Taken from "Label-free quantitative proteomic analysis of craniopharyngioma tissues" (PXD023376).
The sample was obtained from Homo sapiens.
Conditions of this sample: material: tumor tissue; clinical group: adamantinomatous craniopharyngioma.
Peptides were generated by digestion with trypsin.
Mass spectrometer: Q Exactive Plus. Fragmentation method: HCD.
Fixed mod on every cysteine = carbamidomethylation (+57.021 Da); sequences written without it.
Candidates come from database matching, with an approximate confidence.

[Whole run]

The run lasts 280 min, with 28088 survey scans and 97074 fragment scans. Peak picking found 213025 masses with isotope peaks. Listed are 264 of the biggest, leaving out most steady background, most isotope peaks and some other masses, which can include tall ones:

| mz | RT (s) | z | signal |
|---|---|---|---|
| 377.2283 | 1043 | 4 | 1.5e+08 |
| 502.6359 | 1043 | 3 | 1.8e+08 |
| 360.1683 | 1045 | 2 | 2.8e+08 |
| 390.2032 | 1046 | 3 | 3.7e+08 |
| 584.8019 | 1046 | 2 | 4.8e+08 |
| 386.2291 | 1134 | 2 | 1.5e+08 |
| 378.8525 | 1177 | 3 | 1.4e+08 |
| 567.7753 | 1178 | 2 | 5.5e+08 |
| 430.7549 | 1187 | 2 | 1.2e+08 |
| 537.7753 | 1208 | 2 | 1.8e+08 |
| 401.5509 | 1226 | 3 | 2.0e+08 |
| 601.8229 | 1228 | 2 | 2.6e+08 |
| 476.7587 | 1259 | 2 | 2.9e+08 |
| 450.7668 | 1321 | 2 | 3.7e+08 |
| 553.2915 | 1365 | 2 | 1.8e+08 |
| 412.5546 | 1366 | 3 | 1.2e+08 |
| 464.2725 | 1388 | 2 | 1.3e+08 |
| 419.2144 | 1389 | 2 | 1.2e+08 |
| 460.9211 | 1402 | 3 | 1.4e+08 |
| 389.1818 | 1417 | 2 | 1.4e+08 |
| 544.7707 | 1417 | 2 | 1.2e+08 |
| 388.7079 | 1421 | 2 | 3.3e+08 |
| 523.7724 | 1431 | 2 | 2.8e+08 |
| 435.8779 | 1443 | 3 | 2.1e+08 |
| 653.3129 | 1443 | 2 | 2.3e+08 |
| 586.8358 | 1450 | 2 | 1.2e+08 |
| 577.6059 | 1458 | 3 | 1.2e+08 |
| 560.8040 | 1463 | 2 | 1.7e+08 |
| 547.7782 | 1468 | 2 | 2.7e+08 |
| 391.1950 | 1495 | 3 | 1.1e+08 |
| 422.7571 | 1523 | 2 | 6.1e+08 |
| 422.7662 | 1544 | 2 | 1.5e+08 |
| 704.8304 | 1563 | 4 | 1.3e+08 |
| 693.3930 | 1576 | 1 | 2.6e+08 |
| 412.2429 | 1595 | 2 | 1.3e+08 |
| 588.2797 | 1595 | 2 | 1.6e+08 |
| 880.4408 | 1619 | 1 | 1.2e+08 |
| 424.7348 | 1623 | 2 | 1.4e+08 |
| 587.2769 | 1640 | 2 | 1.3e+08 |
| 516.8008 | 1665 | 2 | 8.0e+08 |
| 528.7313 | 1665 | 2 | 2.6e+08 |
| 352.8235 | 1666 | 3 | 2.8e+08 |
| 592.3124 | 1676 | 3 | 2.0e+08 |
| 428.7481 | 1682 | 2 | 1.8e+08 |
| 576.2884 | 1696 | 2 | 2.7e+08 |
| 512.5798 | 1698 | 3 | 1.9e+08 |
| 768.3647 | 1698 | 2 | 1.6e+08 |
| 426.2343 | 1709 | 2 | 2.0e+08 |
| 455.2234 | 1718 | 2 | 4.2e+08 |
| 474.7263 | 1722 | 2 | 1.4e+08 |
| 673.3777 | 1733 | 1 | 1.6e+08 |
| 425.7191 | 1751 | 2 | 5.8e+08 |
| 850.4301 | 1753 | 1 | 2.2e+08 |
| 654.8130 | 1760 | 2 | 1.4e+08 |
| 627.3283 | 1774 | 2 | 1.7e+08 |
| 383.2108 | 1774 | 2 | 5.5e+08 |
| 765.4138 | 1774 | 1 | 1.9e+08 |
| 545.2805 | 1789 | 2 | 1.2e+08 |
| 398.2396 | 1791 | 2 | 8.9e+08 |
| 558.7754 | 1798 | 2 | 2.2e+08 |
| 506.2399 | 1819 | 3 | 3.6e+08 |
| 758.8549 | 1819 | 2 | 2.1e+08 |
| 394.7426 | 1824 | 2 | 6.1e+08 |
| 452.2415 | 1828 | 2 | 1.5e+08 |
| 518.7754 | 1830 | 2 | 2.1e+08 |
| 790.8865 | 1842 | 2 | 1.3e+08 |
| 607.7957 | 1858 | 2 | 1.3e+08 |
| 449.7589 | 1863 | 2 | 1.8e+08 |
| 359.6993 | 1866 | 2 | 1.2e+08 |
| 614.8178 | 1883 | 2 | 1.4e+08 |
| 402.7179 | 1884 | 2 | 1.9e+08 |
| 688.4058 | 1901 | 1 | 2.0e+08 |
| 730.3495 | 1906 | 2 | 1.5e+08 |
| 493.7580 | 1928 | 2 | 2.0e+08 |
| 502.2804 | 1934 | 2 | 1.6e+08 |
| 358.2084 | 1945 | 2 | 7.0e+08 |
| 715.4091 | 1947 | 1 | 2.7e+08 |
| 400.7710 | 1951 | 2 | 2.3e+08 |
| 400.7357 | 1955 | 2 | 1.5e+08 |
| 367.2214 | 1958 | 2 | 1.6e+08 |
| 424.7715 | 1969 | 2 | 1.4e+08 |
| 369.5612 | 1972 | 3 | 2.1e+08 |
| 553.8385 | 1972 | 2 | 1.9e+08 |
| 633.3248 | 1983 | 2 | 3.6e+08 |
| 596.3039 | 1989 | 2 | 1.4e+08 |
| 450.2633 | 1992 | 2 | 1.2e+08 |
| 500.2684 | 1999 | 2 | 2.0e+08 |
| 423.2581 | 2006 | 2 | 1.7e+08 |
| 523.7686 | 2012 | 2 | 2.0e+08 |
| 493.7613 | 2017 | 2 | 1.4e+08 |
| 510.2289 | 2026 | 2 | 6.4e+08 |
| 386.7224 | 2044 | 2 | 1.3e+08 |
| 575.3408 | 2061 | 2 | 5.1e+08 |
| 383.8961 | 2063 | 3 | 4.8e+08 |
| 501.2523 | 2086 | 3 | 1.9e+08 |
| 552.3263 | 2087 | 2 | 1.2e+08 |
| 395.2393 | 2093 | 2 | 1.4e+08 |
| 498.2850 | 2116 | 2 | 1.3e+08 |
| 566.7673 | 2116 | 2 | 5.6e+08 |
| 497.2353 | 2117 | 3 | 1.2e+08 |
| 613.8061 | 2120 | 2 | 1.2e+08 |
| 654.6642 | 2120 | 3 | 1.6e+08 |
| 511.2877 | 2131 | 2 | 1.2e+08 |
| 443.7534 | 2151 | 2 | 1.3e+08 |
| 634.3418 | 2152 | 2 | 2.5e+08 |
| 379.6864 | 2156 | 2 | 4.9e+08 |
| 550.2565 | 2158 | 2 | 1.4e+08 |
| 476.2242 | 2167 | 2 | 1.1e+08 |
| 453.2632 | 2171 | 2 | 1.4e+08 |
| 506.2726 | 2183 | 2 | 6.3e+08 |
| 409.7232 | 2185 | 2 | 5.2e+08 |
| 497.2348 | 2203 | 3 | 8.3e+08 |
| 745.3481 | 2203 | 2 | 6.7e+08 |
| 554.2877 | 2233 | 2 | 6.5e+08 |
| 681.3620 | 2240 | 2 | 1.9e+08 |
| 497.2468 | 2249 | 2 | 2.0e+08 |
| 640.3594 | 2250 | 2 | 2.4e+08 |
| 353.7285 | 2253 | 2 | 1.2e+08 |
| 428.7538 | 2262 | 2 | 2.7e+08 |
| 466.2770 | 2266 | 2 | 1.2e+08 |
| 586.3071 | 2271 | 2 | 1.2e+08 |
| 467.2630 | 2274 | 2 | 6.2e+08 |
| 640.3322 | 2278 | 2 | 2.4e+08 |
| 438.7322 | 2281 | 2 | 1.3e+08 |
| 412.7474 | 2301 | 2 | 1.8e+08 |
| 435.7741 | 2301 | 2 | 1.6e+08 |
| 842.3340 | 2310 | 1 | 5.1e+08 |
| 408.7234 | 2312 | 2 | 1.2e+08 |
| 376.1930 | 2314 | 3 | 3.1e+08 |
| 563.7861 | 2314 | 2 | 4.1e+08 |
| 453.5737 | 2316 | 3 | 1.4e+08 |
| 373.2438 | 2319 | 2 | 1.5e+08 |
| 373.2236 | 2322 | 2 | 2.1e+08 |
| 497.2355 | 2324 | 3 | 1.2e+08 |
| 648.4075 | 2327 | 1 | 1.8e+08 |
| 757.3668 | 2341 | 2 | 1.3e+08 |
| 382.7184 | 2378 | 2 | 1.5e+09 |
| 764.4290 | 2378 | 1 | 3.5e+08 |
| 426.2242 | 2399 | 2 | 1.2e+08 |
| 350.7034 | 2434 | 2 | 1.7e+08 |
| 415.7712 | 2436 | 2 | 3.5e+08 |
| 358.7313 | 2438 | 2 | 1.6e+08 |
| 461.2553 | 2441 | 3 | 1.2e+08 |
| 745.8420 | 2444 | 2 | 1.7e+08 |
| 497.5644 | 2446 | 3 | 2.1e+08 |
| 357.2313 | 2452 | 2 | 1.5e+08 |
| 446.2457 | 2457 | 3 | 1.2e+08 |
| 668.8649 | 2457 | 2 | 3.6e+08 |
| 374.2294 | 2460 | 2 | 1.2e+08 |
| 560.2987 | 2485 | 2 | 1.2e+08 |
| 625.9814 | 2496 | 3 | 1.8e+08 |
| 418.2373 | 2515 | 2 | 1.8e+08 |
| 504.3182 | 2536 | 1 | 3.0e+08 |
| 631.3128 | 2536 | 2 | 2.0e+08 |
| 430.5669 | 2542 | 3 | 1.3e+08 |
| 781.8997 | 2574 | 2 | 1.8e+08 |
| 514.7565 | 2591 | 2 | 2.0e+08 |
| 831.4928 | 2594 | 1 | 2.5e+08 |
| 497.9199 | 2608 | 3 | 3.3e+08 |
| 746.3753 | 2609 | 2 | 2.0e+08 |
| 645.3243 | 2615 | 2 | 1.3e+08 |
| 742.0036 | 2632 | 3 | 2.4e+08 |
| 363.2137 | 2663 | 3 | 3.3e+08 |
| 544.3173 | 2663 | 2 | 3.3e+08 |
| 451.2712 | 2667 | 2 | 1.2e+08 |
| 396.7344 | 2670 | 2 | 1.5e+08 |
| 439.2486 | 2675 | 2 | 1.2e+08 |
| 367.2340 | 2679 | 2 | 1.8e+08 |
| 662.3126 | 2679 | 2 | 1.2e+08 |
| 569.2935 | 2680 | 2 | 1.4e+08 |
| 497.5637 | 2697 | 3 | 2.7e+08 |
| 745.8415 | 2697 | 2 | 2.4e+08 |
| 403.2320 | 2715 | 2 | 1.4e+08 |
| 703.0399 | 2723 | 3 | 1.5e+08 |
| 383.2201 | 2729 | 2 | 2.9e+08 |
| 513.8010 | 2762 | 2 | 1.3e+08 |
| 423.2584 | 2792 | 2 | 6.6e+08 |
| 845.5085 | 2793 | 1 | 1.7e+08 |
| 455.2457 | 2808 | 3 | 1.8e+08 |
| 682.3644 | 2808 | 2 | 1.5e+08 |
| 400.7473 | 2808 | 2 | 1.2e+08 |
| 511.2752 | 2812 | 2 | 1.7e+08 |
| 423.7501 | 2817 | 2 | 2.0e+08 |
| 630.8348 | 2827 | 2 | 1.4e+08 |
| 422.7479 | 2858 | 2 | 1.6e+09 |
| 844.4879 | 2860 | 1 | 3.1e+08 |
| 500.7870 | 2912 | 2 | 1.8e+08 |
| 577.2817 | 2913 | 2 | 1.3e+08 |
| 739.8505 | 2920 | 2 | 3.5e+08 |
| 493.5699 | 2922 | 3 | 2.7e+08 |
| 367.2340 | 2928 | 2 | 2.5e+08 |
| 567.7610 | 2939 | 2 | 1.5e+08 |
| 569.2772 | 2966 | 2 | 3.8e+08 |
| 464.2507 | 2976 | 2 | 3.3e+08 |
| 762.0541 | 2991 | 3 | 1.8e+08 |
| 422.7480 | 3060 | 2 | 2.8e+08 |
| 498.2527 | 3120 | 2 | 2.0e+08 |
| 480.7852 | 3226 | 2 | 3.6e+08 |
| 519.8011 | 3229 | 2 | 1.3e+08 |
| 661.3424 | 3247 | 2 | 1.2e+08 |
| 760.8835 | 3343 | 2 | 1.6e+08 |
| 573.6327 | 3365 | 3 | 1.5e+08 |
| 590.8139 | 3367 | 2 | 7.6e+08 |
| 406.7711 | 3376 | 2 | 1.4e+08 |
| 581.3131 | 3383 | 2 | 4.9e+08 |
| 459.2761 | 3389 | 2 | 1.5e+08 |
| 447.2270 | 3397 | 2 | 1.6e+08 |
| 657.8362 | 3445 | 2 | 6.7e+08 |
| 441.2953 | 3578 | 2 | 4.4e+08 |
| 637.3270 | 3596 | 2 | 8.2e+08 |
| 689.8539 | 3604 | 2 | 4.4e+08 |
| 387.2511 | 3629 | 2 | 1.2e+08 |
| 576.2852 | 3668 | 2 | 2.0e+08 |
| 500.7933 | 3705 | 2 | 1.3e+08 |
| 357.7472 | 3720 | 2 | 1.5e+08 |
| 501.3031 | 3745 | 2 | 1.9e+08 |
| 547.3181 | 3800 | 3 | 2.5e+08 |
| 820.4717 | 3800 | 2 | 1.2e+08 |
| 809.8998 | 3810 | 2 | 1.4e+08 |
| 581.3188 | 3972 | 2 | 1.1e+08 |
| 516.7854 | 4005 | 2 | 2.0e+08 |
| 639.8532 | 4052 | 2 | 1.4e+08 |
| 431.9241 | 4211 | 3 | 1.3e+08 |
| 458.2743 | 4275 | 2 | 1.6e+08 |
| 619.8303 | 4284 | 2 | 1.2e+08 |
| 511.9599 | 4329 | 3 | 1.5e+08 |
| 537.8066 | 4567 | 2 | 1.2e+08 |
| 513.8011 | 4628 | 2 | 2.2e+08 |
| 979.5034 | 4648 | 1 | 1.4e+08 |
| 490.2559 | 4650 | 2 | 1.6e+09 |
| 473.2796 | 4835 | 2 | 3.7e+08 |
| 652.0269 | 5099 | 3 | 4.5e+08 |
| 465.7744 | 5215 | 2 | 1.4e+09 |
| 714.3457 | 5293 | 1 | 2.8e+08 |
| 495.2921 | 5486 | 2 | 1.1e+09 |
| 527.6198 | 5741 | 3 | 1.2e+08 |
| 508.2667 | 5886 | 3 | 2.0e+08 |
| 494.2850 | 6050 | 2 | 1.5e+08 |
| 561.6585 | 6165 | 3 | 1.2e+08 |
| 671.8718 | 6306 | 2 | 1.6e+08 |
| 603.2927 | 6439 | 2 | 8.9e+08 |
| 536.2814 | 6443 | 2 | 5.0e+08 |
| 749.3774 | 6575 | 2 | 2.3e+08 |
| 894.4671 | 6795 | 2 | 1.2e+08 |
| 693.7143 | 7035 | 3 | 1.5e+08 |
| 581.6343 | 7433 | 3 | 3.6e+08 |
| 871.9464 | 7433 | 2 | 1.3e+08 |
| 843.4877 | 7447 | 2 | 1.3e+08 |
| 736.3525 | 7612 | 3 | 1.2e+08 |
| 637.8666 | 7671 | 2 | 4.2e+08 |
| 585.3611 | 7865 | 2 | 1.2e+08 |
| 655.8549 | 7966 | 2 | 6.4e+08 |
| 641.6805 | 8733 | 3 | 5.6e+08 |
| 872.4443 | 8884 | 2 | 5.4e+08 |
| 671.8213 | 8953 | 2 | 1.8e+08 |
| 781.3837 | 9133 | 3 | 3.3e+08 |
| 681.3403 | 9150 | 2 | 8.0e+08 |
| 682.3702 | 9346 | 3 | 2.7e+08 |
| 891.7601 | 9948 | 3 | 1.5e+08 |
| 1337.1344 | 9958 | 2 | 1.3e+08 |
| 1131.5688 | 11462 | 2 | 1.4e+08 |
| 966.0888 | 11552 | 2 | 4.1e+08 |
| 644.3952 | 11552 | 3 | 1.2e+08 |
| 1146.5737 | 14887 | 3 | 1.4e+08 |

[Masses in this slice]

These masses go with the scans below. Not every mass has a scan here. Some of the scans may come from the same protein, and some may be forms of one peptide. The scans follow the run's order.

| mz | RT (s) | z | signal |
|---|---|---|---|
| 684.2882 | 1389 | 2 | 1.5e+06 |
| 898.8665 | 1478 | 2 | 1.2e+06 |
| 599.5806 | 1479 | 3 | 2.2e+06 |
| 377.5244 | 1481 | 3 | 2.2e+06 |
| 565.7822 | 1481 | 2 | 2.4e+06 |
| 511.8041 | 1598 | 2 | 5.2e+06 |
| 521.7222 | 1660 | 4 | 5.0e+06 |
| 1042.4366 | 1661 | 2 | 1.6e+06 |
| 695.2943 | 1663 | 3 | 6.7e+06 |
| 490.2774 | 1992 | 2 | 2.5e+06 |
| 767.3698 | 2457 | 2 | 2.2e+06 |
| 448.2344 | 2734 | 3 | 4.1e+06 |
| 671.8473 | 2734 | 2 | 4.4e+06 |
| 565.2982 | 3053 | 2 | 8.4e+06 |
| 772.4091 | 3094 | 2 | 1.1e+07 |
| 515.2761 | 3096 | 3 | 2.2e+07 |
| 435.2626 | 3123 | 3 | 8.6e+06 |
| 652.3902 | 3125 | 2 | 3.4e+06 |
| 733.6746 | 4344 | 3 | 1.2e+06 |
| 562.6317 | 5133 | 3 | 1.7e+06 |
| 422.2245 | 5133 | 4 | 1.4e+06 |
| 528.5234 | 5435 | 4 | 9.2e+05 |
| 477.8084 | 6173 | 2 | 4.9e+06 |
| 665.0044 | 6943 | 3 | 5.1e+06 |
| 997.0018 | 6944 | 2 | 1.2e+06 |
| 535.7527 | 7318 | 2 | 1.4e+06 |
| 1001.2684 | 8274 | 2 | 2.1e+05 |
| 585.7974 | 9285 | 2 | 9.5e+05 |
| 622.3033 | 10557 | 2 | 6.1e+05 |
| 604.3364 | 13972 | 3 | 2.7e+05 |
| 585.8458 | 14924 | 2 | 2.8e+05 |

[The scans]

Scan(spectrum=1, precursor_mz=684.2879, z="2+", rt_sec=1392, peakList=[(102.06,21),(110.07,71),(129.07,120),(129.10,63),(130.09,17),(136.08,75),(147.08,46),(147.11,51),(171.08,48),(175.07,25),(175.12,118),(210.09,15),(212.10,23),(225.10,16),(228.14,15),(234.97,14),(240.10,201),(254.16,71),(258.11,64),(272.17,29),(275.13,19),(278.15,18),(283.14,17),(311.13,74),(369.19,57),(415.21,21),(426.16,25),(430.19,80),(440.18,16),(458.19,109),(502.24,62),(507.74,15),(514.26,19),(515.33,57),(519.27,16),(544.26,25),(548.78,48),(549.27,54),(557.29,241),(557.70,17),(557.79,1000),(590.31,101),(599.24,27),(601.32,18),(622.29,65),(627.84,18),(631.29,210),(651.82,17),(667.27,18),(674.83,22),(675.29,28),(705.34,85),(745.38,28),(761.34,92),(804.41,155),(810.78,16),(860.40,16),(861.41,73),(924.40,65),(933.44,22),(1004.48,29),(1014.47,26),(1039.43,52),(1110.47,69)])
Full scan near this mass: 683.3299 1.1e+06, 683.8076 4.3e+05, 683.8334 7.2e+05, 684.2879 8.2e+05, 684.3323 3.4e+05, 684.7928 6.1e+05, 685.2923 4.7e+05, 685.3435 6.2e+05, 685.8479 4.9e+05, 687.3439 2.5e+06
Candidate: EQADYCVSHMK 0.99
Source protein: Spectrin alpha chain, non-erythrocytic 1 (SPTAN1, Q13813)
Peak identities: y1 = 147.11 | y2 = 278.15 | y3 = 415.21 | y4 = 502.24 | y5 = 601.32 | y6 = 761.34 | y7 = 924.40 | y8 = 1039.43 | y9 = 1110.47 | b2 = 258.11 | y1-H2O = 129.10 | y1-NH3 = 130.09 | b2-H2O = 240.10 | b3-H2O = 311.13 | b4-H2O = 426.16 | a1 = 102.06 | parent-H2O^2 = 675.29 | H immonium = 110.07 | Y immonium = 136.08

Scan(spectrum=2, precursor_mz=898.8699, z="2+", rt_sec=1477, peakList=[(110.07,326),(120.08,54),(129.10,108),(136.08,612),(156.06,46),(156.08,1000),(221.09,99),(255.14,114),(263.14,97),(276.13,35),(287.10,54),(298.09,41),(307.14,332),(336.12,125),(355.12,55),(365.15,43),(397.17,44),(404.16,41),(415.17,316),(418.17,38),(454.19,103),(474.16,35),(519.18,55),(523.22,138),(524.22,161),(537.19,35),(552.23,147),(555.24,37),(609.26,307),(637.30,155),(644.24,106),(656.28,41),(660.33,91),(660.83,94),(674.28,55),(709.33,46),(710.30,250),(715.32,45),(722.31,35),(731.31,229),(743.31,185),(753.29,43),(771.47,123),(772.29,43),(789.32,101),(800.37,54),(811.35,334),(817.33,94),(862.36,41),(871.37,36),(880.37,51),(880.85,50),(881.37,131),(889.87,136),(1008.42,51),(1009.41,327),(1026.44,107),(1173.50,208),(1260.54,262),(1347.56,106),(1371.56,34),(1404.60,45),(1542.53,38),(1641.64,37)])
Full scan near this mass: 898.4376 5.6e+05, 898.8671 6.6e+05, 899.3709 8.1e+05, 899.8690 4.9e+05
Candidate: YGDGGSSFQSTTGHCVH 0.99
Source protein: Heterogeneous nuclear ribonucleoprotein H2 (HNRNPH2, P55795)
Peak identities: y1 = 156.08 | y2 = 255.14 | y3 = 415.17 | y4 = 552.23 | y5 = 609.26 | y6 = 710.30 | y7 = 811.35 | y9 = 1026.44 | y10 = 1173.50 | y11 = 1260.54 | y12 = 1347.56 | y12^2 = 674.28 | y13 = 1404.60 | y14^2 = 731.31 | y16^2 = 817.33 | b2 = 221.09 | b3 = 336.12 | b6 = 537.19 | b16 = 1641.64 | y3-H2O = 397.17 | y8-H2O = 880.37 | y9-H2O = 1008.42 | y9-NH3 = 1009.41 | y14-H2O^2 = 722.31 | b6-H2O = 519.18 | b8-H2O = 753.29 | parent-H2O^2 = 889.87 | internal-FQ = 276.13 | internal-GDGG = 287.10 | internal-HC = 298.09 | internal-GHC = 355.12 | internal-GHCV = 454.19 | H immonium = 110.07 | F immonium = 120.08 | Y immonium = 136.08

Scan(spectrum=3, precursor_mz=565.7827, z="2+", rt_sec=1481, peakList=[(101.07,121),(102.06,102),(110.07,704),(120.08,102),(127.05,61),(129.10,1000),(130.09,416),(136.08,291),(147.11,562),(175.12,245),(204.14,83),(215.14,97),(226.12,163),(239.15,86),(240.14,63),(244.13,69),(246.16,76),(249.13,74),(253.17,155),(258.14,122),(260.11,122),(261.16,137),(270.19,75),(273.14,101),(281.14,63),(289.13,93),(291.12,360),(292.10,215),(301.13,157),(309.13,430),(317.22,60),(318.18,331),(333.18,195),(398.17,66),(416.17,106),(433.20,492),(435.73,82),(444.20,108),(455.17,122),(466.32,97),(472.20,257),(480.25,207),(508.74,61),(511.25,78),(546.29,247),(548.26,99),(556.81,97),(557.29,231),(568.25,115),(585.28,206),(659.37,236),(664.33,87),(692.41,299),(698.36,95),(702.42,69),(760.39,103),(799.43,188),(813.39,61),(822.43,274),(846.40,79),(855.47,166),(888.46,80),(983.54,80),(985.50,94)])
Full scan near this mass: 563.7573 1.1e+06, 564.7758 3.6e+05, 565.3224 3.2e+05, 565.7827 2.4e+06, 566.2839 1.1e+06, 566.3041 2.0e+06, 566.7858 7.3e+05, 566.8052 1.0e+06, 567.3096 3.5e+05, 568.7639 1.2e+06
Candidate: GNHYILN[+0.9840]GNK 0.99
Source protein: Isovaleryl-CoA dehydrogenase, mitochondrial (IVD, P26440)
Peak identities: y1 = 147.11 | y2 = 261.16 | y3 = 318.18 | y4 = 433.20 | y5 = 546.29 | y6 = 659.37 | y7 = 822.43 | y8^2 = 480.25 | b3 = 309.13 | b4 = 472.20 | b5 = 585.28 | b6 = 698.36 | b7 = 813.39 | y1-H2O = 129.10 | y1-NH3 = 130.09 | y2-NH3 = 244.13 | y4-NH3 = 416.17 | b3-H2O = 291.12 | b3-NH3 = 292.10 | b4-NH3 = 455.17 | b5-NH3 = 568.25 | a3 = 281.14 | a4 = 444.20 | a5 = 557.29 | H immonium = 110.07 | Y immonium = 136.08

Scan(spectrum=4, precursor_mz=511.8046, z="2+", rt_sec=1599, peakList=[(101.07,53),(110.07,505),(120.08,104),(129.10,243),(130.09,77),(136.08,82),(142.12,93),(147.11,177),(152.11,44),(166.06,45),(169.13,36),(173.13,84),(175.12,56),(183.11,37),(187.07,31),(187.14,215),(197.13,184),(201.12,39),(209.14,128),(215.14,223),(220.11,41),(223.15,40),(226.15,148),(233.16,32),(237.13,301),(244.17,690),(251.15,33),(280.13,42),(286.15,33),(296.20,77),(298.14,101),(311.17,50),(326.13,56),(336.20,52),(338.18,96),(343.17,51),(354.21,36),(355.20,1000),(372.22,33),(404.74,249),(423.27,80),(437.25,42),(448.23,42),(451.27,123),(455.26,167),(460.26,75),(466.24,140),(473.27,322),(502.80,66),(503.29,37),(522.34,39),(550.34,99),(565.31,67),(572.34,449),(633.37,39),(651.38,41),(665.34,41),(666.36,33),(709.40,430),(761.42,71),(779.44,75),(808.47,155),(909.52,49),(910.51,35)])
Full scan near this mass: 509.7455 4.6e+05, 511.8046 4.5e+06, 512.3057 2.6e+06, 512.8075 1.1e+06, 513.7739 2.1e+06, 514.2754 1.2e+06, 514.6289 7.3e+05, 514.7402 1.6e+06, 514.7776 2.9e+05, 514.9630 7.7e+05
Candidate: LTVHVTQPK 0.99
Source protein: Prosaposin (PSAP, P07602)
Peak identities: y1 = 147.11 | y2 = 244.17 | y3 = 372.22 | y4 = 473.27 | y5 = 572.34 | y6 = 709.40 | y6^2 = 355.20 | y7 = 808.47 | y7^2 = 404.74 | y8 = 909.52 | y8^2 = 455.26 | b2 = 215.14 | b4 = 451.27 | b5 = 550.34 | b6 = 651.38 | b7 = 779.44 | y1-H2O = 129.10 | y1-NH3 = 130.09 | y2-H2O = 226.15 | y3-H2O = 354.21 | b2-H2O = 197.13 | b3-H2O = 296.20 | a2 = 187.14 | a4 = 423.27 | a5 = 522.34 | parent-H2O^2 = 502.80 | parent-NH3^2 = 503.29 | internal-TV-CO = 173.13 | internal-TV-H2O = 183.11 | internal-TV = 201.12 | internal-VH-CO = 209.14 | internal-VH = 237.13 | internal-VHV = 336.20 | internal-TVH = 338.18 | internal-TVHV = 437.25 | internal-HVTQ = 466.24 | Q immonium = 101.07 | H immonium = 110.07

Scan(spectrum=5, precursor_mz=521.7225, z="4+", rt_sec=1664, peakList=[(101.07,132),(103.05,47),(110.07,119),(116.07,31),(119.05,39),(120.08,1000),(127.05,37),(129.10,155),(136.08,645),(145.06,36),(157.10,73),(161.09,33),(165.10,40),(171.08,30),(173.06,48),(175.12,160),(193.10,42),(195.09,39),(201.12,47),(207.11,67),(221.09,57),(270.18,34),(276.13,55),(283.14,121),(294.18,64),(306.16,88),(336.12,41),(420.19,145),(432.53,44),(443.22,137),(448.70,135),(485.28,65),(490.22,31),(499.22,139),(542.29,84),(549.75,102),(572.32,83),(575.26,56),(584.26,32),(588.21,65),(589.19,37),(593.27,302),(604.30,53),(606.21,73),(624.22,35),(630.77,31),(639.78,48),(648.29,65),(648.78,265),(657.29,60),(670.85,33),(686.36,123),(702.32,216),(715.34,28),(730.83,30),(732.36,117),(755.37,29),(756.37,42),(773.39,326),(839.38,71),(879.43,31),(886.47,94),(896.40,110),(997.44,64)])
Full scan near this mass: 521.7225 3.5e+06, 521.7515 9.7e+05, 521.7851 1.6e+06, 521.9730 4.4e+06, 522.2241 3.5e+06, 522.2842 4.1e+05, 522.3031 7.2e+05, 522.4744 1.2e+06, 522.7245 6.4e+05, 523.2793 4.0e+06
Against scan 2, the neutral mass is about 287.14 Da heavier. The peaks in common include scan 2's b2 and b3. Moved by the same mass: that scan's y1 to 443.22 (y3 here), y2 to 542.29 (y4 here), y3 to 702.32 (y5 here), y4 to 839.38 (y6 here), y5 to 896.40 (y7 here).
Candidate: YGDGGSSFQSTTGHCVHMR 0.99
Source protein: Heterogeneous nuclear ribonucleoprotein H2 (HNRNPH2, P55795)
Peak identities: y1 = 175.12 | y2 = 306.16 | y3 = 443.22 | y4 = 542.29 | y5 = 702.32 | y6 = 839.38 | y6^2 = 420.19 | y7 = 896.40 | y7^2 = 448.70 | y8 = 997.44 | y8^2 = 499.22 | y9^2 = 549.75 | y10^2 = 593.27 | y11^2 = 657.29 | y12^2 = 730.83 | b2 = 221.09 | b3 = 336.12 | b7 = 624.22 | y8-H2O^2 = 490.22 | y10-H2O^2 = 584.26 | y11-H2O^2 = 648.29 | y11-NH3^2 = 648.78 | b7-H2O = 606.21 | a2 = 193.10 | internal-GS-H2O = 127.05 | internal-GS = 145.06 | internal-GD = 173.06 | internal-GH = 195.09 | internal-FQ = 276.13 | Q immonium = 101.07 | H immonium = 110.07 | F immonium = 120.08 | Y immonium = 136.08

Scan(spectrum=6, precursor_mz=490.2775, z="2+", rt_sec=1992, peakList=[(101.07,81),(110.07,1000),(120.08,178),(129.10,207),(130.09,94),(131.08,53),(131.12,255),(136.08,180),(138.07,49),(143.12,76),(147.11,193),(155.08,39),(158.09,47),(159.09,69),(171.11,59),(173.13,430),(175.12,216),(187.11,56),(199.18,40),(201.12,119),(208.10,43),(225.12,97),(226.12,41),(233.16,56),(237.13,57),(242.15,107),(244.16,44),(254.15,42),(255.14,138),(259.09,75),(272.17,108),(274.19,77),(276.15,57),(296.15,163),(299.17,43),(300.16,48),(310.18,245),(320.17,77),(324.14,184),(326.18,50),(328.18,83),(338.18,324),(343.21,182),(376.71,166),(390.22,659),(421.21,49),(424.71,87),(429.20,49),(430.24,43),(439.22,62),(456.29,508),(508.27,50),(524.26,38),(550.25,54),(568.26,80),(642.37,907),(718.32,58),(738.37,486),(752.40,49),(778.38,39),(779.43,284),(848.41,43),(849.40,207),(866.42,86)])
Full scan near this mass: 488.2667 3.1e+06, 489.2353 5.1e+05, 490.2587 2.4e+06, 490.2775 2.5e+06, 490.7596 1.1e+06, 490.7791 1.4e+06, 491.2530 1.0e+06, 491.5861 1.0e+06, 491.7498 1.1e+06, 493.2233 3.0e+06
Candidate: TVHWIAPR 0.99
Source protein: Fibronectin (FN1, P02751)
Peak identities: y1 = 175.12 | y2 = 272.17 | y3 = 343.21 | y4 = 456.29 | y5 = 642.37 | y6 = 779.43 | y6^2 = 390.22 | b2 = 201.12 | b3 = 338.18 | b4 = 524.26 | y1-NH3 = 158.09 | y2-NH3 = 255.14 | y3-NH3 = 326.18 | b3-H2O = 320.17 | a2 = 173.13 | internal-VH = 237.13 | internal-HW-CO = 296.15 | internal-HW = 324.14 | internal-HWIA = 508.27 | H immonium = 110.07 | W immonium = 159.09

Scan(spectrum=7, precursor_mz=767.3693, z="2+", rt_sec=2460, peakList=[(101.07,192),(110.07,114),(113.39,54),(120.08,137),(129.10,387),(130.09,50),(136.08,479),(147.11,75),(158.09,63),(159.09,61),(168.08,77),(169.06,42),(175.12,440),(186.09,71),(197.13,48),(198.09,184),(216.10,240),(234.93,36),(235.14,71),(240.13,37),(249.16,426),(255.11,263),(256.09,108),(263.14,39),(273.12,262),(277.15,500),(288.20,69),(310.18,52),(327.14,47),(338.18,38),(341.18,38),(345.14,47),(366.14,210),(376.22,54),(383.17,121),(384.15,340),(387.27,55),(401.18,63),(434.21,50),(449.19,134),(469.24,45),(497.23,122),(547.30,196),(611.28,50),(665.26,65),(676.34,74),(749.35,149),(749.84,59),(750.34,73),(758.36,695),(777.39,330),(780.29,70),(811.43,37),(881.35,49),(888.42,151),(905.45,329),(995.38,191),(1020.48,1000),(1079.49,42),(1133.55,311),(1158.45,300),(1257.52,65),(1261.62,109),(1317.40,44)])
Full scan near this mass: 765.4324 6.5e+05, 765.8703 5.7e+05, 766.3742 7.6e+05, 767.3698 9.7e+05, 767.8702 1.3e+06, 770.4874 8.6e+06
Candidate: QGSQIDQTECVIR 0.99
Source protein: Alpha-N-acetylgalactosaminide alpha-2,6-sialyltransferase 5 (ST6GALNAC5, Q9BVH7)
Peak identities: y1 = 175.12 | y2 = 288.20 | y3 = 387.27 | y4 = 547.30 | y5 = 676.34 | y6 = 777.39 | y7 = 905.45 | y8 = 1020.48 | y10 = 1261.62 | b2 = 186.09 | b3 = 273.12 | b4 = 401.18 | y7-NH3 = 888.42 | b2-H2O = 168.08 | b2-NH3 = 169.06 | b3-H2O = 255.11 | b3-NH3 = 256.09 | b4-H2O = 383.17 | b4-NH3 = 384.15 | b5-NH3 = 497.23 | b6-H2O = 611.28 | a1 = 101.07 | a2 = 158.09 | parent-H2O^2 = 758.36 | internal-SQ-H2O = 198.09 | internal-SQ = 216.10

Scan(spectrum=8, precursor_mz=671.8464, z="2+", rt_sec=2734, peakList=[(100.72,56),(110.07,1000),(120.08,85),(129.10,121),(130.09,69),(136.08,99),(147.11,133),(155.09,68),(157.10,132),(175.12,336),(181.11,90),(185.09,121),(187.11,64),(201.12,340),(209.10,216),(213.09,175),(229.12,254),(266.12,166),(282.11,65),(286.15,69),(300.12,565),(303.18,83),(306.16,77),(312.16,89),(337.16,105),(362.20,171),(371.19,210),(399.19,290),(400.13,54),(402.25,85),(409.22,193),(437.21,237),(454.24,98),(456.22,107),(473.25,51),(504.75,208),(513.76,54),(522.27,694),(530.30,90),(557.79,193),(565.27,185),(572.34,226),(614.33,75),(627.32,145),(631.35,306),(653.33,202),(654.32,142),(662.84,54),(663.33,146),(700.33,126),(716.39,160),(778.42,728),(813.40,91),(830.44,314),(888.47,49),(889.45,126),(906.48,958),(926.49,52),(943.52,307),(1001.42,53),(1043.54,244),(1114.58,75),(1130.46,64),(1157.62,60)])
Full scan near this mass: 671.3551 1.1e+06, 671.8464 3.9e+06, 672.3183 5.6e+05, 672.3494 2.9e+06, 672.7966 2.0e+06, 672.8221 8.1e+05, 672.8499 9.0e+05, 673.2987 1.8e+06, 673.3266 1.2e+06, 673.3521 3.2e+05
Candidate: DLAHQFTQVQR 0.99
Source protein: ADP-ribosyl cyclase/cyclic ADP-ribose hydrolase 1 (CD38, P28907)
Peak identities: y1 = 175.12 | y2 = 303.18 | y3 = 402.25 | y4 = 530.30 | y5 = 631.35 | y6 = 778.42 | y7 = 906.48 | y8 = 1043.54 | y8^2 = 522.27 | y9 = 1114.58 | y9^2 = 557.79 | y10^2 = 614.33 | b2 = 229.12 | b4 = 437.21 | b5 = 565.27 | y2-NH3 = 286.15 | y7-H2O = 888.47 | y7-NH3 = 889.45 | y8-NH3^2 = 513.76 | a2 = 201.12 | a4 = 409.22 | parent-H2O^2 = 662.84 | parent-NH3^2 = 663.33 | internal-AH-CO = 181.11 | internal-AH = 209.10 | internal-HQ = 266.12 | internal-AHQ = 337.16 | H immonium = 110.07 | F immonium = 120.08

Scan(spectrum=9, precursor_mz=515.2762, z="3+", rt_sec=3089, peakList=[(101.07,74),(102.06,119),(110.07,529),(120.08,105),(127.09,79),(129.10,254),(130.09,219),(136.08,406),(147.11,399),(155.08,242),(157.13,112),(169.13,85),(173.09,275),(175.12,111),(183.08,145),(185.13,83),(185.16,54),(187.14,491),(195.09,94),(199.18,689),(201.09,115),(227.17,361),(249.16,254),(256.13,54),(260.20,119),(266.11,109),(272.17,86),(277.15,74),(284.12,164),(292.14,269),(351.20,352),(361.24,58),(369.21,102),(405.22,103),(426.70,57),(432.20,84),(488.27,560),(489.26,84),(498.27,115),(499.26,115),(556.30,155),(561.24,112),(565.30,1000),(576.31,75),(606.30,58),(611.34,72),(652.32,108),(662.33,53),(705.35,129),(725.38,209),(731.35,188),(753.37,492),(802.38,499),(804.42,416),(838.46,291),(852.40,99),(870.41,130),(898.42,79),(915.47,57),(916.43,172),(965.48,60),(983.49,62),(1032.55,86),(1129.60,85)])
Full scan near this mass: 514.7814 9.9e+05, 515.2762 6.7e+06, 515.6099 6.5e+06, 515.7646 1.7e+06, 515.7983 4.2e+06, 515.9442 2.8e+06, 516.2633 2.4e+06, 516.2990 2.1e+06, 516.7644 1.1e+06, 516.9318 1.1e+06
Candidate: EATIPGHLNSYTIK 0.99
Source protein: Fibronectin (FN1, P02751)
Peak identities: y1 = 147.11 | y2 = 260.20 | y3 = 361.24 | y5 = 611.34 | y6 = 725.38 | y7 = 838.46 | y8^2 = 488.27 | y9 = 1032.55 | y10 = 1129.60 | y10^2 = 565.30 | b2 = 201.09 | y1-H2O = 129.10 | y1-NH3 = 130.09 | y10-H2O^2 = 556.30 | b2-H2O = 183.08 | b3-H2O = 284.12 | b9-H2O = 915.47 | a1 = 102.06 | a2 = 173.09 | internal-PG-CO = 127.09 | internal-PG = 155.08 | internal-GH = 195.09 | internal-PGH = 292.14 | internal-TIPG = 369.21 | internal-IPGH = 405.22 | internal-PGHLNS = 606.30 | H immonium = 110.07 | Y immonium = 136.08
Another precursor seems to contribute: IYTYQWR/2 at m/z 515.26, with y1 = 175.12 | b2 = 277.15 | y3 = 489.26 | y4 = 652.32 | y5 = 753.37 | y6 = 916.43

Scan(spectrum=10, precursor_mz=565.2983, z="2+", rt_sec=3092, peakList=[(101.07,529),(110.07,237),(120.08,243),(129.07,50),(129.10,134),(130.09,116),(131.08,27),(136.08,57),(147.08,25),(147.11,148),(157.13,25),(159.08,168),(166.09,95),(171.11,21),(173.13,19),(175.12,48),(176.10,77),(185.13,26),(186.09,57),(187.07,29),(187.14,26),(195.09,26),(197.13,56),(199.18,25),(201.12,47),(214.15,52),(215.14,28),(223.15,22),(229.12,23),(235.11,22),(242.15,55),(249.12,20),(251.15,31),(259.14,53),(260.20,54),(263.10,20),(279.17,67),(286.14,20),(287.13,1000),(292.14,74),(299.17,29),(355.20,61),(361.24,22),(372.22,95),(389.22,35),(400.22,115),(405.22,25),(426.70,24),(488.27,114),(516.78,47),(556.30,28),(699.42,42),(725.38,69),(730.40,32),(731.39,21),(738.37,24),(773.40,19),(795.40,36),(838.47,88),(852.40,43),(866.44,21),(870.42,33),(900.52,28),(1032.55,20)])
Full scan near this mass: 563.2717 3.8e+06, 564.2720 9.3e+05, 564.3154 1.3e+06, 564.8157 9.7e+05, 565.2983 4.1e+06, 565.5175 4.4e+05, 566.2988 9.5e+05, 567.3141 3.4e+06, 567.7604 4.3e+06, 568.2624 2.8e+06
Relative to scan 9, the neutral mass is about 414.22 Da lighter. Recurring here: scan 9's y1, y2, y3, y6, y7, y8^2 and y9.
Candidate: PGHLNSYTIK 0.90
Source protein: Fibronectin (FN1, P02751)
Peak identities: y1 = 147.11 | y2 = 260.20 | y3 = 361.24 | y6 = 725.38 | y7 = 838.47 | y8^2 = 488.27 | y9 = 1032.55 | y9^2 = 516.78 | b3 = 292.14 | b4 = 405.22 | b8 = 870.42 | y1-H2O = 129.10 | y1-NH3 = 130.09 | b8-H2O = 852.40 | b8-H2O^2 = 426.70 | parent-H2O^2 = 556.30 | H immonium = 110.07 | Y immonium = 136.08

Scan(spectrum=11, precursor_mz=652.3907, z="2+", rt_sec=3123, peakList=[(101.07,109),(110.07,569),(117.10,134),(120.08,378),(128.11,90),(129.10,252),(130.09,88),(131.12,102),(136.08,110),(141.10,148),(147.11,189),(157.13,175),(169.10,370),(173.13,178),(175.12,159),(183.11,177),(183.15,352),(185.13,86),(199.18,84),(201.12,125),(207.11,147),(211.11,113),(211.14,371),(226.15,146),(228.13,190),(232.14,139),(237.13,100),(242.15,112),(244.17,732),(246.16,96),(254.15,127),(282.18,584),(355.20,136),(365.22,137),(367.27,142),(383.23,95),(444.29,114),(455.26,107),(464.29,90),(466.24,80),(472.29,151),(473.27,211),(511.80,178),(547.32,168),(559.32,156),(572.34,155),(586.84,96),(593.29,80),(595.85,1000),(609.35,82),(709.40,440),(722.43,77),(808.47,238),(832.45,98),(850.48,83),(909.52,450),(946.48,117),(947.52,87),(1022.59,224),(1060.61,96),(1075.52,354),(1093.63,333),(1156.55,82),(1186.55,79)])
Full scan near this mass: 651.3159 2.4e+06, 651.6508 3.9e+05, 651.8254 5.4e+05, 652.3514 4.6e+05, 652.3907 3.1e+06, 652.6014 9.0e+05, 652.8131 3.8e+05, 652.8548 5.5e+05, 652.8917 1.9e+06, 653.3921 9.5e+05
Against scan 4, this peptide measures about 281.17 Da heavier. The peaks in common include scan 4's y2, y4, y5, y6, y6^2, y7, y8 and y8^2. Shifted by that mass: that scan's b7 to 1060.61 (b10 here).
Candidate: LPALTVHVTQPK 0.99
Source protein: Prosaposin (PSAP, P07602)
Peak identities: y1 = 147.11 | y2 = 244.17 | y4 = 473.27 | y5 = 572.34 | y6 = 709.40 | y6^2 = 355.20 | y7 = 808.47 | y8 = 909.52 | y8^2 = 455.26 | y9 = 1022.59 | y9^2 = 511.80 | y10 = 1093.63 | y10^2 = 547.32 | y11^2 = 595.85 | b2 = 211.14 | b3 = 282.18 | b10 = 1060.61 | y1-H2O = 129.10 | y1-NH3 = 130.09 | y2-H2O = 226.15 | y11-H2O^2 = 586.84 | a2 = 183.15 | internal-PA-CO = 141.10 | internal-AL-CO = 157.13 | internal-PA = 169.10 | internal-TV-CO = 173.13 | internal-TV-H2O = 183.11 | internal-AL = 185.13 | internal-TV = 201.12 | internal-VH = 237.13 | internal-PALT = 383.23 | internal-HVTQ = 466.24 | Q immonium = 101.07 | H immonium = 110.07

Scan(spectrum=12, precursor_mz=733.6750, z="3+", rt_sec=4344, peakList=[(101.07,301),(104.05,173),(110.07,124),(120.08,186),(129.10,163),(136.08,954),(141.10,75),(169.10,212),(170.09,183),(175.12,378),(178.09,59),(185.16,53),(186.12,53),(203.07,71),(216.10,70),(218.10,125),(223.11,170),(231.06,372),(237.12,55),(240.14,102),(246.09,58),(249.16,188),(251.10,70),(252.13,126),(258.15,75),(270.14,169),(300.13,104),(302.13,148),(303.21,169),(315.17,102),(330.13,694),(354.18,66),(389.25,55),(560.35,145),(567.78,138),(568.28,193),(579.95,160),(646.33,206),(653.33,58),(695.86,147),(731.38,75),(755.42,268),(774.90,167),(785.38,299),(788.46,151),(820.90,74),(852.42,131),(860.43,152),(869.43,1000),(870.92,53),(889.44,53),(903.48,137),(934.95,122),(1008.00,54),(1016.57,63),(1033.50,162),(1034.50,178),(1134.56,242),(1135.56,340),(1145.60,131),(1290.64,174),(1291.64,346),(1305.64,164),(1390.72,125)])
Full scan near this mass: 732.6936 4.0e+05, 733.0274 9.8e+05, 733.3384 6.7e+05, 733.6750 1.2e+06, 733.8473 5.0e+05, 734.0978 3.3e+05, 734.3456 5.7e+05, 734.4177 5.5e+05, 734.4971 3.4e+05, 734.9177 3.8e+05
Candidate: DDVMPATYCEIDLDKEKR via the M+1 peak 0.99
Source protein: Transmembrane 9 superfamily member 3 (TM9SF3, Q9HD45)
Peak identities: y1 = 175.12 | y2 = 303.21 | y4 = 560.35 | y6 = 788.46 | y7 = 903.48 | y8 = 1016.57 | y9 = 1145.60 | y10 = 1305.64 | y10^2 = 653.33 | y12^2 = 785.38 | y13^2 = 820.90 | y14^2 = 869.43 | y15^2 = 934.95 | b2 = 231.06 | b3 = 330.13 | y14-H2O^2 = 860.43 | y17-NH3^2 = 1033.50 | a2 = 203.07 | a3 = 302.13 | internal-PA-CO = 141.10 | internal-PA = 169.10 | internal-KE-H2O = 240.14 | internal-PAT-H2O = 252.13 | internal-KE = 258.15 | internal-PAT = 270.14 | M immonium = 104.05 | Y immonium = 136.08

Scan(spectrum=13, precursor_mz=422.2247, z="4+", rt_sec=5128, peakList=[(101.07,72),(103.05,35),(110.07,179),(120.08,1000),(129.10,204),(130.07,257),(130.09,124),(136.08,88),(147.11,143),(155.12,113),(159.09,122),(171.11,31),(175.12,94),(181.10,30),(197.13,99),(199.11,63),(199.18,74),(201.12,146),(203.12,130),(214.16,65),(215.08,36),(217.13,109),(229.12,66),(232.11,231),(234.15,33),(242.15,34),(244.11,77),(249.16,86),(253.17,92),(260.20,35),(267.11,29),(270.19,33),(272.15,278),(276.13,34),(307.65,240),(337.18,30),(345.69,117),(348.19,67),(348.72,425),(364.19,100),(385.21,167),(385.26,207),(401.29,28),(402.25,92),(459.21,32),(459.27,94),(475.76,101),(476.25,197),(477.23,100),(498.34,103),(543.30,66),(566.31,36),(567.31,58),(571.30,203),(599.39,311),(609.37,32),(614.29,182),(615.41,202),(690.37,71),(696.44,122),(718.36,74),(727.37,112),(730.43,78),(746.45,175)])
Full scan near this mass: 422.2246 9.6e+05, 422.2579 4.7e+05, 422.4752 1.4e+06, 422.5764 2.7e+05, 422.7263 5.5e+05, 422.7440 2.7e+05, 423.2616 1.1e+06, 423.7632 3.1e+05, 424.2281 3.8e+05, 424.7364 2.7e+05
Candidate: LRDWFQLLHENSK 0.99
Source protein: Testican-2 (SPOCK2, Q92563)
Peak identities: y1 = 147.11 | y2 = 234.15 | y3 = 348.19 | y4 = 477.23 | y5 = 614.29 | y5^2 = 307.65 | y6 = 727.37 | y6^2 = 364.19 | b2 = 270.19 | b4 = 571.30 | b5 = 718.36 | y1-H2O = 129.10 | y1-NH3 = 130.09 | y4-H2O = 459.21 | y8-H2O^2 = 475.76 | y8-NH3^2 = 476.25 | b2-NH3 = 253.17 | a4 = 543.30 | a5 = 690.37 | Q immonium = 101.07 | H immonium = 110.07 | F immonium = 120.08 | W immonium = 159.09

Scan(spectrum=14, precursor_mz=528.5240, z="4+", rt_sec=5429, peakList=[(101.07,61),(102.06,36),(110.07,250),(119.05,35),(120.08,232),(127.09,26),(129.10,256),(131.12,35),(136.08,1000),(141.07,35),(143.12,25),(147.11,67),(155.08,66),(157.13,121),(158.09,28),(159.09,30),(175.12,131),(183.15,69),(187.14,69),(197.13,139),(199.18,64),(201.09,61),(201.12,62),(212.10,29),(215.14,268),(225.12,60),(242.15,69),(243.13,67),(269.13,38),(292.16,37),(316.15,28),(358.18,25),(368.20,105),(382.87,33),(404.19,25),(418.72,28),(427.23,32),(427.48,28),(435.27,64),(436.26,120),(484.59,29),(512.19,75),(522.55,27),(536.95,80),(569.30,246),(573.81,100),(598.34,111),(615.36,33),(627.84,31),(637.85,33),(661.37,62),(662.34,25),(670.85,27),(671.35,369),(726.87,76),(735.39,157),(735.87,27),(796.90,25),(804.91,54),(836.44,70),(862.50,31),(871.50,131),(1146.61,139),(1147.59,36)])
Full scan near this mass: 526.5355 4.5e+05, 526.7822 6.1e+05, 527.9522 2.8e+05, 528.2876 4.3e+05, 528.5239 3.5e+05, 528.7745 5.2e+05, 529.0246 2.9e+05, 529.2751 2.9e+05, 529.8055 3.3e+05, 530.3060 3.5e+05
Candidate: ELYPGNYKPNVTHYFLR 0.99
Source protein: NAD-dependent protein deacetylase sirtuin-3, mitochondrial (SIRT3, Q9NTG7)
Peak identities: y1 = 175.12 | y3 = 435.27 | y4 = 598.34 | y5 = 735.39 | y5^2 = 368.20 | y6 = 836.44 | y6^2 = 418.72 | y9 = 1146.61 | y9^2 = 573.81 | y9^3 = 382.87 | y10^2 = 637.85 | y13^2 = 804.91 | y13^3 = 536.95 | y14^3 = 569.30 | y14^4 = 427.23 | b2 = 243.13 | y1-NH3 = 158.09 | b2-H2O = 225.12 | a1 = 102.06 | a2 = 215.14 | internal-PG-CO = 127.09 | internal-PG = 155.08 | internal-VT = 201.12 | internal-PN = 212.10 | internal-PGN = 269.13 | internal-YK = 292.16 | H immonium = 110.07 | F immonium = 120.08 | Y immonium = 136.08 | y14^4+i = 427.48

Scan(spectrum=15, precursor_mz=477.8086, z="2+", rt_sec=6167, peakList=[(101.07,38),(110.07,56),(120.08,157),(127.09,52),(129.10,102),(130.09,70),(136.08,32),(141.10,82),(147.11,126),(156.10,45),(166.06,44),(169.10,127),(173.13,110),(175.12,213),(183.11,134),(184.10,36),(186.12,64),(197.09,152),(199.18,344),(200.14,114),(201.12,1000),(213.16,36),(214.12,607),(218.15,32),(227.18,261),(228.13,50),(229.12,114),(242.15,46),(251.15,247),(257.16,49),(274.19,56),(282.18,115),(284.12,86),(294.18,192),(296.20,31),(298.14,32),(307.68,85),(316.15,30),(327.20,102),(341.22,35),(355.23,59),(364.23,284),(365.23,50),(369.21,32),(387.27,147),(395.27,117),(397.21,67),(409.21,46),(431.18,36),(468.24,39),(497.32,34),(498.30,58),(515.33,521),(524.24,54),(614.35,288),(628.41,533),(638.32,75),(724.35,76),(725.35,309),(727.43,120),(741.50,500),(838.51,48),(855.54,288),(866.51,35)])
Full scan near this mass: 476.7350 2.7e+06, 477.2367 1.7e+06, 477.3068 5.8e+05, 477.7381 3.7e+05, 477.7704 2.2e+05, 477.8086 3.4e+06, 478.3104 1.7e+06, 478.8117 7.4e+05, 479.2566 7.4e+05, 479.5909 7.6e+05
Candidate: VNLLQIVR 0.99
Source protein: NADH dehydrogenase [ubiquinone] 1 beta subcomplex subunit 1 (NDUFB1, O75438)
Peak identities: y1 = 175.12 | y2 = 274.19 | y3 = 387.27 | y4 = 515.33 | y5 = 628.41 | y6 = 741.50 | y7 = 855.54 | b2 = 214.12 | b3 = 327.20 | y2-NH3 = 257.16 | y4-H2O = 497.32 | y4-NH3 = 498.30 | y7-NH3 = 838.51 | b2-NH3 = 197.09 | a2 = 186.12 | internal-NLL = 341.22 | internal-LLQ = 355.23 | Q immonium = 101.07
Another precursor seems to contribute: DLSLDDFK/2 at m/z 476.74, with y1 = 147.11 | b2 = 229.12 | y2 = 294.18 | b3 = 316.15 | y3 = 409.21 | y4 = 524.24 | y6 = 724.35

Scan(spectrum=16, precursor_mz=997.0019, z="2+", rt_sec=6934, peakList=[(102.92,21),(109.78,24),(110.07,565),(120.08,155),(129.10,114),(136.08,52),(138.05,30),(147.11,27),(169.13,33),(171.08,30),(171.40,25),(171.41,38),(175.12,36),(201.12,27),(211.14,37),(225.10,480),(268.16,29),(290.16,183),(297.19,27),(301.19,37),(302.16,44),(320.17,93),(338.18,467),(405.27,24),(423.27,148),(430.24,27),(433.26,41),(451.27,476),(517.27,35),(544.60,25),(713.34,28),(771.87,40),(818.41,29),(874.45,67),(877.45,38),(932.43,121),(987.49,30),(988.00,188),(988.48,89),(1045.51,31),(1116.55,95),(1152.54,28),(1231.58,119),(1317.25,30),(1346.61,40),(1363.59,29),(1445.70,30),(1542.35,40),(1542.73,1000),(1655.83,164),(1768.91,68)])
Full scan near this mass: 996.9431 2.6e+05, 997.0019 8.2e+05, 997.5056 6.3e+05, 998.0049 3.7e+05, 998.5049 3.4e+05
Candidate: HSLLPVDDAINGLSEEQR 0.99
Source protein: Isovaleryl-CoA dehydrogenase, mitochondrial (IVD, P26440)
Peak identities: y1 = 175.12 | y7 = 818.41 | y8 = 932.43 | y9 = 1045.51 | y10 = 1116.55 | y11 = 1231.58 | y12 = 1346.61 | y13 = 1445.70 | y14 = 1542.73 | y14^2 = 771.87 | y15 = 1655.83 | y16 = 1768.91 | b2 = 225.10 | b3 = 338.18 | b4 = 451.27 | b8 = 877.45 | b3-H2O = 320.17 | b4-H2O = 433.26 | a4 = 423.27 | parent-H2O^2 = 988.00 | parent-NH3^2 = 988.48 | internal-SL = 201.12 | internal-LP = 211.14 | H immonium = 110.07

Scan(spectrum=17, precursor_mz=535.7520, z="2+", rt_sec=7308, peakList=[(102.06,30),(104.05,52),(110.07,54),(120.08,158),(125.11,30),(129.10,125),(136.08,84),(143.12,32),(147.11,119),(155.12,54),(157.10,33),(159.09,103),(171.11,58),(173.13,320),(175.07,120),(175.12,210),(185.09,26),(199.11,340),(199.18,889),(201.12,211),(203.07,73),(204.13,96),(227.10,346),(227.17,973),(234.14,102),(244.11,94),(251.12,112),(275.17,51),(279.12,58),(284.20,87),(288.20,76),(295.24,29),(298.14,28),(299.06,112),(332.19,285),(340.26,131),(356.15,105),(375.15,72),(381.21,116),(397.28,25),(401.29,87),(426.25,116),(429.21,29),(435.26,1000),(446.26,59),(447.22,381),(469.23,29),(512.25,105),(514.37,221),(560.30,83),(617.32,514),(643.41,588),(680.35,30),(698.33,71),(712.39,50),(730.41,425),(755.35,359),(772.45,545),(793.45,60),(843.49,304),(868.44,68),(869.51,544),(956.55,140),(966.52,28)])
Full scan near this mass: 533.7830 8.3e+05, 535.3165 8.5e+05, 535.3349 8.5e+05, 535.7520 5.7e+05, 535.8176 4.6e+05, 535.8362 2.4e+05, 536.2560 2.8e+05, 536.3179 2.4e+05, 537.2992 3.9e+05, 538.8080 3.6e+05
Candidate: DSIGWMFSK 0.90
Source protein: Testican-2 (SPOCK2, Q92563)
Peak identities: y1 = 147.11 | y2 = 234.14 | y3 = 381.21 | y4 = 512.25 | y5 = 698.33 | y6 = 755.35 | y7 = 868.44 | b2 = 203.07 | y1-H2O = 129.10 | y8-H2O^2 = 469.23 | b3-H2O = 298.14 | a2 = 175.07 | M immonium = 104.05 | F immonium = 120.08 | W immonium = 159.09
Another precursor seems to contribute: ILILGLDGAGK/2 at m/z 535.34, with y2 = 204.13 | b2 = 227.17 | y3 = 275.17 | y4 = 332.19 | b3 = 340.26 | y5 = 447.22 | y6 = 560.30 | y7 = 617.32 | y8 = 730.41 | y9 = 843.49

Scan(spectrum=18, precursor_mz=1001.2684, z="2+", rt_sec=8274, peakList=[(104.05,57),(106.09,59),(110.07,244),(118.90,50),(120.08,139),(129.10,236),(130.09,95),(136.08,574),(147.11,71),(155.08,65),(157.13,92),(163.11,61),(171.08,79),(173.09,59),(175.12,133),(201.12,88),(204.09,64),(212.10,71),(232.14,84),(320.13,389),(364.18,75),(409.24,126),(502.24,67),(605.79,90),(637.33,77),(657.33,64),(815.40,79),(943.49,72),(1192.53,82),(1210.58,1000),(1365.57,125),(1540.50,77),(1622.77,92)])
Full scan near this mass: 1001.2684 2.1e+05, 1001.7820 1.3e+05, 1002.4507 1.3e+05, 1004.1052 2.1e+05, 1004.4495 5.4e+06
Candidate: unidentified

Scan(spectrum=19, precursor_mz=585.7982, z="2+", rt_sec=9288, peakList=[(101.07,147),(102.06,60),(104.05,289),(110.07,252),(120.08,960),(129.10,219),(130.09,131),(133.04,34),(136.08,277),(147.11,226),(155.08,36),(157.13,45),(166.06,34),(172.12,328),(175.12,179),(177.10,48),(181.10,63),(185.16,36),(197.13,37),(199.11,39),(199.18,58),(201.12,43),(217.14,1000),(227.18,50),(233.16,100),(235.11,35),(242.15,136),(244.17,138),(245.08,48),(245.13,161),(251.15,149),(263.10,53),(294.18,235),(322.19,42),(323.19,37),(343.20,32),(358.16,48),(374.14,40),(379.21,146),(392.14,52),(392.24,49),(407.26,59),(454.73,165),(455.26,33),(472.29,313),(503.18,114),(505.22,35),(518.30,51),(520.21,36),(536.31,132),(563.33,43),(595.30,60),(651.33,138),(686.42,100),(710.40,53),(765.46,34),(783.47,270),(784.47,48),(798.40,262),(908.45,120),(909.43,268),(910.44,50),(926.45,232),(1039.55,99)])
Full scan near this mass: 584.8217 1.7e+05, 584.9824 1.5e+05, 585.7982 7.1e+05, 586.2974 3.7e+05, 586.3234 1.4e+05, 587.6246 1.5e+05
Candidate: MLQFDELFK 0.99
Source protein: Alpha-N-acetylgalactosaminide alpha-2,6-sialyltransferase 5 (ST6GALNAC5, Q9BVH7)
Peak identities: y1 = 147.11 | y2 = 294.18 | y3 = 407.26 | y4 = 536.31 | y5 = 651.33 | y6 = 798.40 | y7 = 926.45 | y8 = 1039.55 | b2 = 245.13 | y1-H2O = 129.10 | y1-NH3 = 130.09 | y7-H2O = 908.45 | y7-NH3 = 909.43 | y7-H2O^2 = 454.73 | a2 = 217.14 | internal-FD-CO = 235.11 | internal-LQ = 242.15 | internal-DE = 245.08 | internal-FD = 263.10 | internal-DEL = 358.16 | internal-FDE-H2O = 374.14 | internal-FDE = 392.14 | internal-FDEL = 505.22 | internal-QFDE = 520.21 | Q immonium = 101.07 | E immonium = 102.06 | M immonium = 104.05 | F immonium = 120.08

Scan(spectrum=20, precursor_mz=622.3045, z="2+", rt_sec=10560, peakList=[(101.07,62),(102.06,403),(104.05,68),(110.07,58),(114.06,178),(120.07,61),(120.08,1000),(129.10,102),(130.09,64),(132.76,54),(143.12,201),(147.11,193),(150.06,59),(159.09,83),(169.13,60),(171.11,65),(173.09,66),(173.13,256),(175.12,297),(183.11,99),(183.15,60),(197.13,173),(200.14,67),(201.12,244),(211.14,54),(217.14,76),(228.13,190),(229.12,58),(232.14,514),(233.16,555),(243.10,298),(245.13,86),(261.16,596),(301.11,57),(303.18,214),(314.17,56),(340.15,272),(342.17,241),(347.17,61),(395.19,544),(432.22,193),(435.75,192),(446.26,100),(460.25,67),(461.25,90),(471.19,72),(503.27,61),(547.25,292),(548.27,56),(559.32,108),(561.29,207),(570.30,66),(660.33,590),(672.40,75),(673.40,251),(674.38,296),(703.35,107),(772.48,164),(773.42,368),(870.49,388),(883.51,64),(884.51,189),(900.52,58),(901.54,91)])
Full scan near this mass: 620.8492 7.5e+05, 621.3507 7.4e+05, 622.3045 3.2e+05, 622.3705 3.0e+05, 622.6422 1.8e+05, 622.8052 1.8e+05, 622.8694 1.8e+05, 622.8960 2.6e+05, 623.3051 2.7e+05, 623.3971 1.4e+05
Candidate: [-17.0265]-QLDMILDEQR 0.99
Source protein: Protein ERGIC-53 (LMAN1, P49257)
Peak identities: y1 = 175.12 | y2 = 303.18 | y3 = 432.22 | y4 = 547.25 | y5 = 660.33 | y6 = 773.42 | b3 = 340.15 | b4 = 471.19 | a2 = 197.13 | Q immonium = 101.07 | E immonium = 102.06 | M immonium = 104.05

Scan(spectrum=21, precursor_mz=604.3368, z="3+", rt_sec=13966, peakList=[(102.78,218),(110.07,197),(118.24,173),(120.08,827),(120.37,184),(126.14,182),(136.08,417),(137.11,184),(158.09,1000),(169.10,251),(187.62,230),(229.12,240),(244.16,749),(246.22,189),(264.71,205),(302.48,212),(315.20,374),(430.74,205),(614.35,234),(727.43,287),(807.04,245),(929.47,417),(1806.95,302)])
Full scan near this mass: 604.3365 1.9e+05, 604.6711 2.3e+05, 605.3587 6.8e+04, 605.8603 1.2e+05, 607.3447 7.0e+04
Candidate: NAPAIIFIDELDAIAPK 0.90
Source protein: Transitional endoplasmic reticulum ATPase (VCP, P55072)
Peak identities: y2 = 244.16 | y3 = 315.20 | y6 = 614.35 | y7 = 727.43 | a2 = 158.09 | internal-AP = 169.10 | internal-ID = 229.12 | F immonium = 120.08

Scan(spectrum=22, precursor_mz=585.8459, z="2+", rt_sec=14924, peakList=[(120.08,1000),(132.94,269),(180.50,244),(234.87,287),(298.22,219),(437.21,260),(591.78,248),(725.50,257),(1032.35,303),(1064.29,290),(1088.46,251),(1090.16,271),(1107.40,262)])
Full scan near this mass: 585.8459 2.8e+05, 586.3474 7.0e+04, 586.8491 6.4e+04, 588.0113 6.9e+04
Candidate: ETSAGKVIPLR 0.60
Source protein: Integrin alpha-11 (ITGA11, Q9UKX5), if the peptide is right
Peak identities: y6 = 725.50

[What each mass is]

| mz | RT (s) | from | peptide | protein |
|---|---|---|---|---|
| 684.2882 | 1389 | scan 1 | EQADYCVSHMK | SPTAN1 |
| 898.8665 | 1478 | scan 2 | YGDGGSSFQSTTGHCVH | HNRNPH2 |
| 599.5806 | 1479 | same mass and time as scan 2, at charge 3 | YGDGGSSFQSTTGHCVH | HNRNPH2 |
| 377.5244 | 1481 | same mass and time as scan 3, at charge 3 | GNHYILN[+0.9840]GNK | IVD |
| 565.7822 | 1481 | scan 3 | GNHYILN[+0.9840]GNK | IVD |
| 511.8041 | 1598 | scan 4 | LTVHVTQPK | PSAP |
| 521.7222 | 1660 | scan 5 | YGDGGSSFQSTTGHCVHMR | HNRNPH2 |
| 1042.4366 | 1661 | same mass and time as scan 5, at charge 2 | YGDGGSSFQSTTGHCVHMR | HNRNPH2 |
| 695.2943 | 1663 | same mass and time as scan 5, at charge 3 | YGDGGSSFQSTTGHCVHMR | HNRNPH2 |
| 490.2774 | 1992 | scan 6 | TVHWIAPR | FN1 |
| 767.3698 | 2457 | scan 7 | QGSQIDQTECVIR | ST6GALNAC5 |
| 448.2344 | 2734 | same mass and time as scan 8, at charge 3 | DLAHQFTQVQR | CD38 |
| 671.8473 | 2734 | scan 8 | DLAHQFTQVQR | CD38 |
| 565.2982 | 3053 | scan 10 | PGHLNSYTIK | FN1 |
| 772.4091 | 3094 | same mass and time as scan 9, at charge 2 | EATIPGHLNSYTIK | FN1 |
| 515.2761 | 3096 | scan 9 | EATIPGHLNSYTIK | FN1 |
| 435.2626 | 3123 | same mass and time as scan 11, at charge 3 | LPALTVHVTQPK | PSAP |
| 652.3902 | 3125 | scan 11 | LPALTVHVTQPK | PSAP |
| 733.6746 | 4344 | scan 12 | DDVMPATYCEIDLDKEKR via the M+1 peak | TM9SF3 |
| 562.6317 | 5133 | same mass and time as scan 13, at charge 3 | LRDWFQLLHENSK | SPOCK2 |
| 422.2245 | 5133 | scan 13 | LRDWFQLLHENSK | SPOCK2 |
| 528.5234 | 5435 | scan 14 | ELYPGNYKPNVTHYFLR | SIRT3 |
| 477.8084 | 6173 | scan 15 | VNLLQIVR | NDUFB1 |
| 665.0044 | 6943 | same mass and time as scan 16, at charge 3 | HSLLPVDDAINGLSEEQR | IVD |
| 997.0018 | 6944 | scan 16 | HSLLPVDDAINGLSEEQR | IVD |
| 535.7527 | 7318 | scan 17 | DSIGWMFSK | SPOCK2 |
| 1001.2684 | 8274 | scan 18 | unknown | - |
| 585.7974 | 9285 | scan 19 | MLQFDELFK | ST6GALNAC5 |
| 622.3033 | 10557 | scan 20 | [-17.0265]-QLDMILDEQR | LMAN1 |
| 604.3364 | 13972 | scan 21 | NAPAIIFIDELDAIAPK | VCP |
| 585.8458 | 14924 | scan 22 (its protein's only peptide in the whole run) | ETSAGKVIPLR (uncertain) | ITGA11, if the peptide is right (rests on one peptide) |

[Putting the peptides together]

- Scans 2 and 5: 2 peptides of Heterogeneous nuclear ribonucleoprotein H2 (HNRNPH2, P55795). These scans cover residues 276-294 of its 449 residues.
- Scans 3 and 16: 2 peptides of Isovaleryl-CoA dehydrogenase, mitochondrial (IVD, P26440). These scans cover residues 33-50 and 187-196 of its 426 residues.
- Scans 4 and 11: 2 peptides of Prosaposin (PSAP, P07602). These scans cover residues 393-404 of its 524 residues.
- Scans 6, 9 and 10: 3 peptides of Fibronectin (FN1, P02751). These scans cover residues 656-669 and 1466-1473 of its 2477 residues.
- Scans 7 and 19: 2 peptides of Alpha-N-acetylgalactosaminide alpha-2,6-sialyltransferase 5 (ST6GALNAC5, Q9BVH7). These scans cover residues 110-122 and 209-217 of its 336 residues.
- Scans 13 and 17: 2 peptides of Testican-2 (SPOCK2, Q92563). These scans cover residues 211-223 and 248-256 of its 424 residues.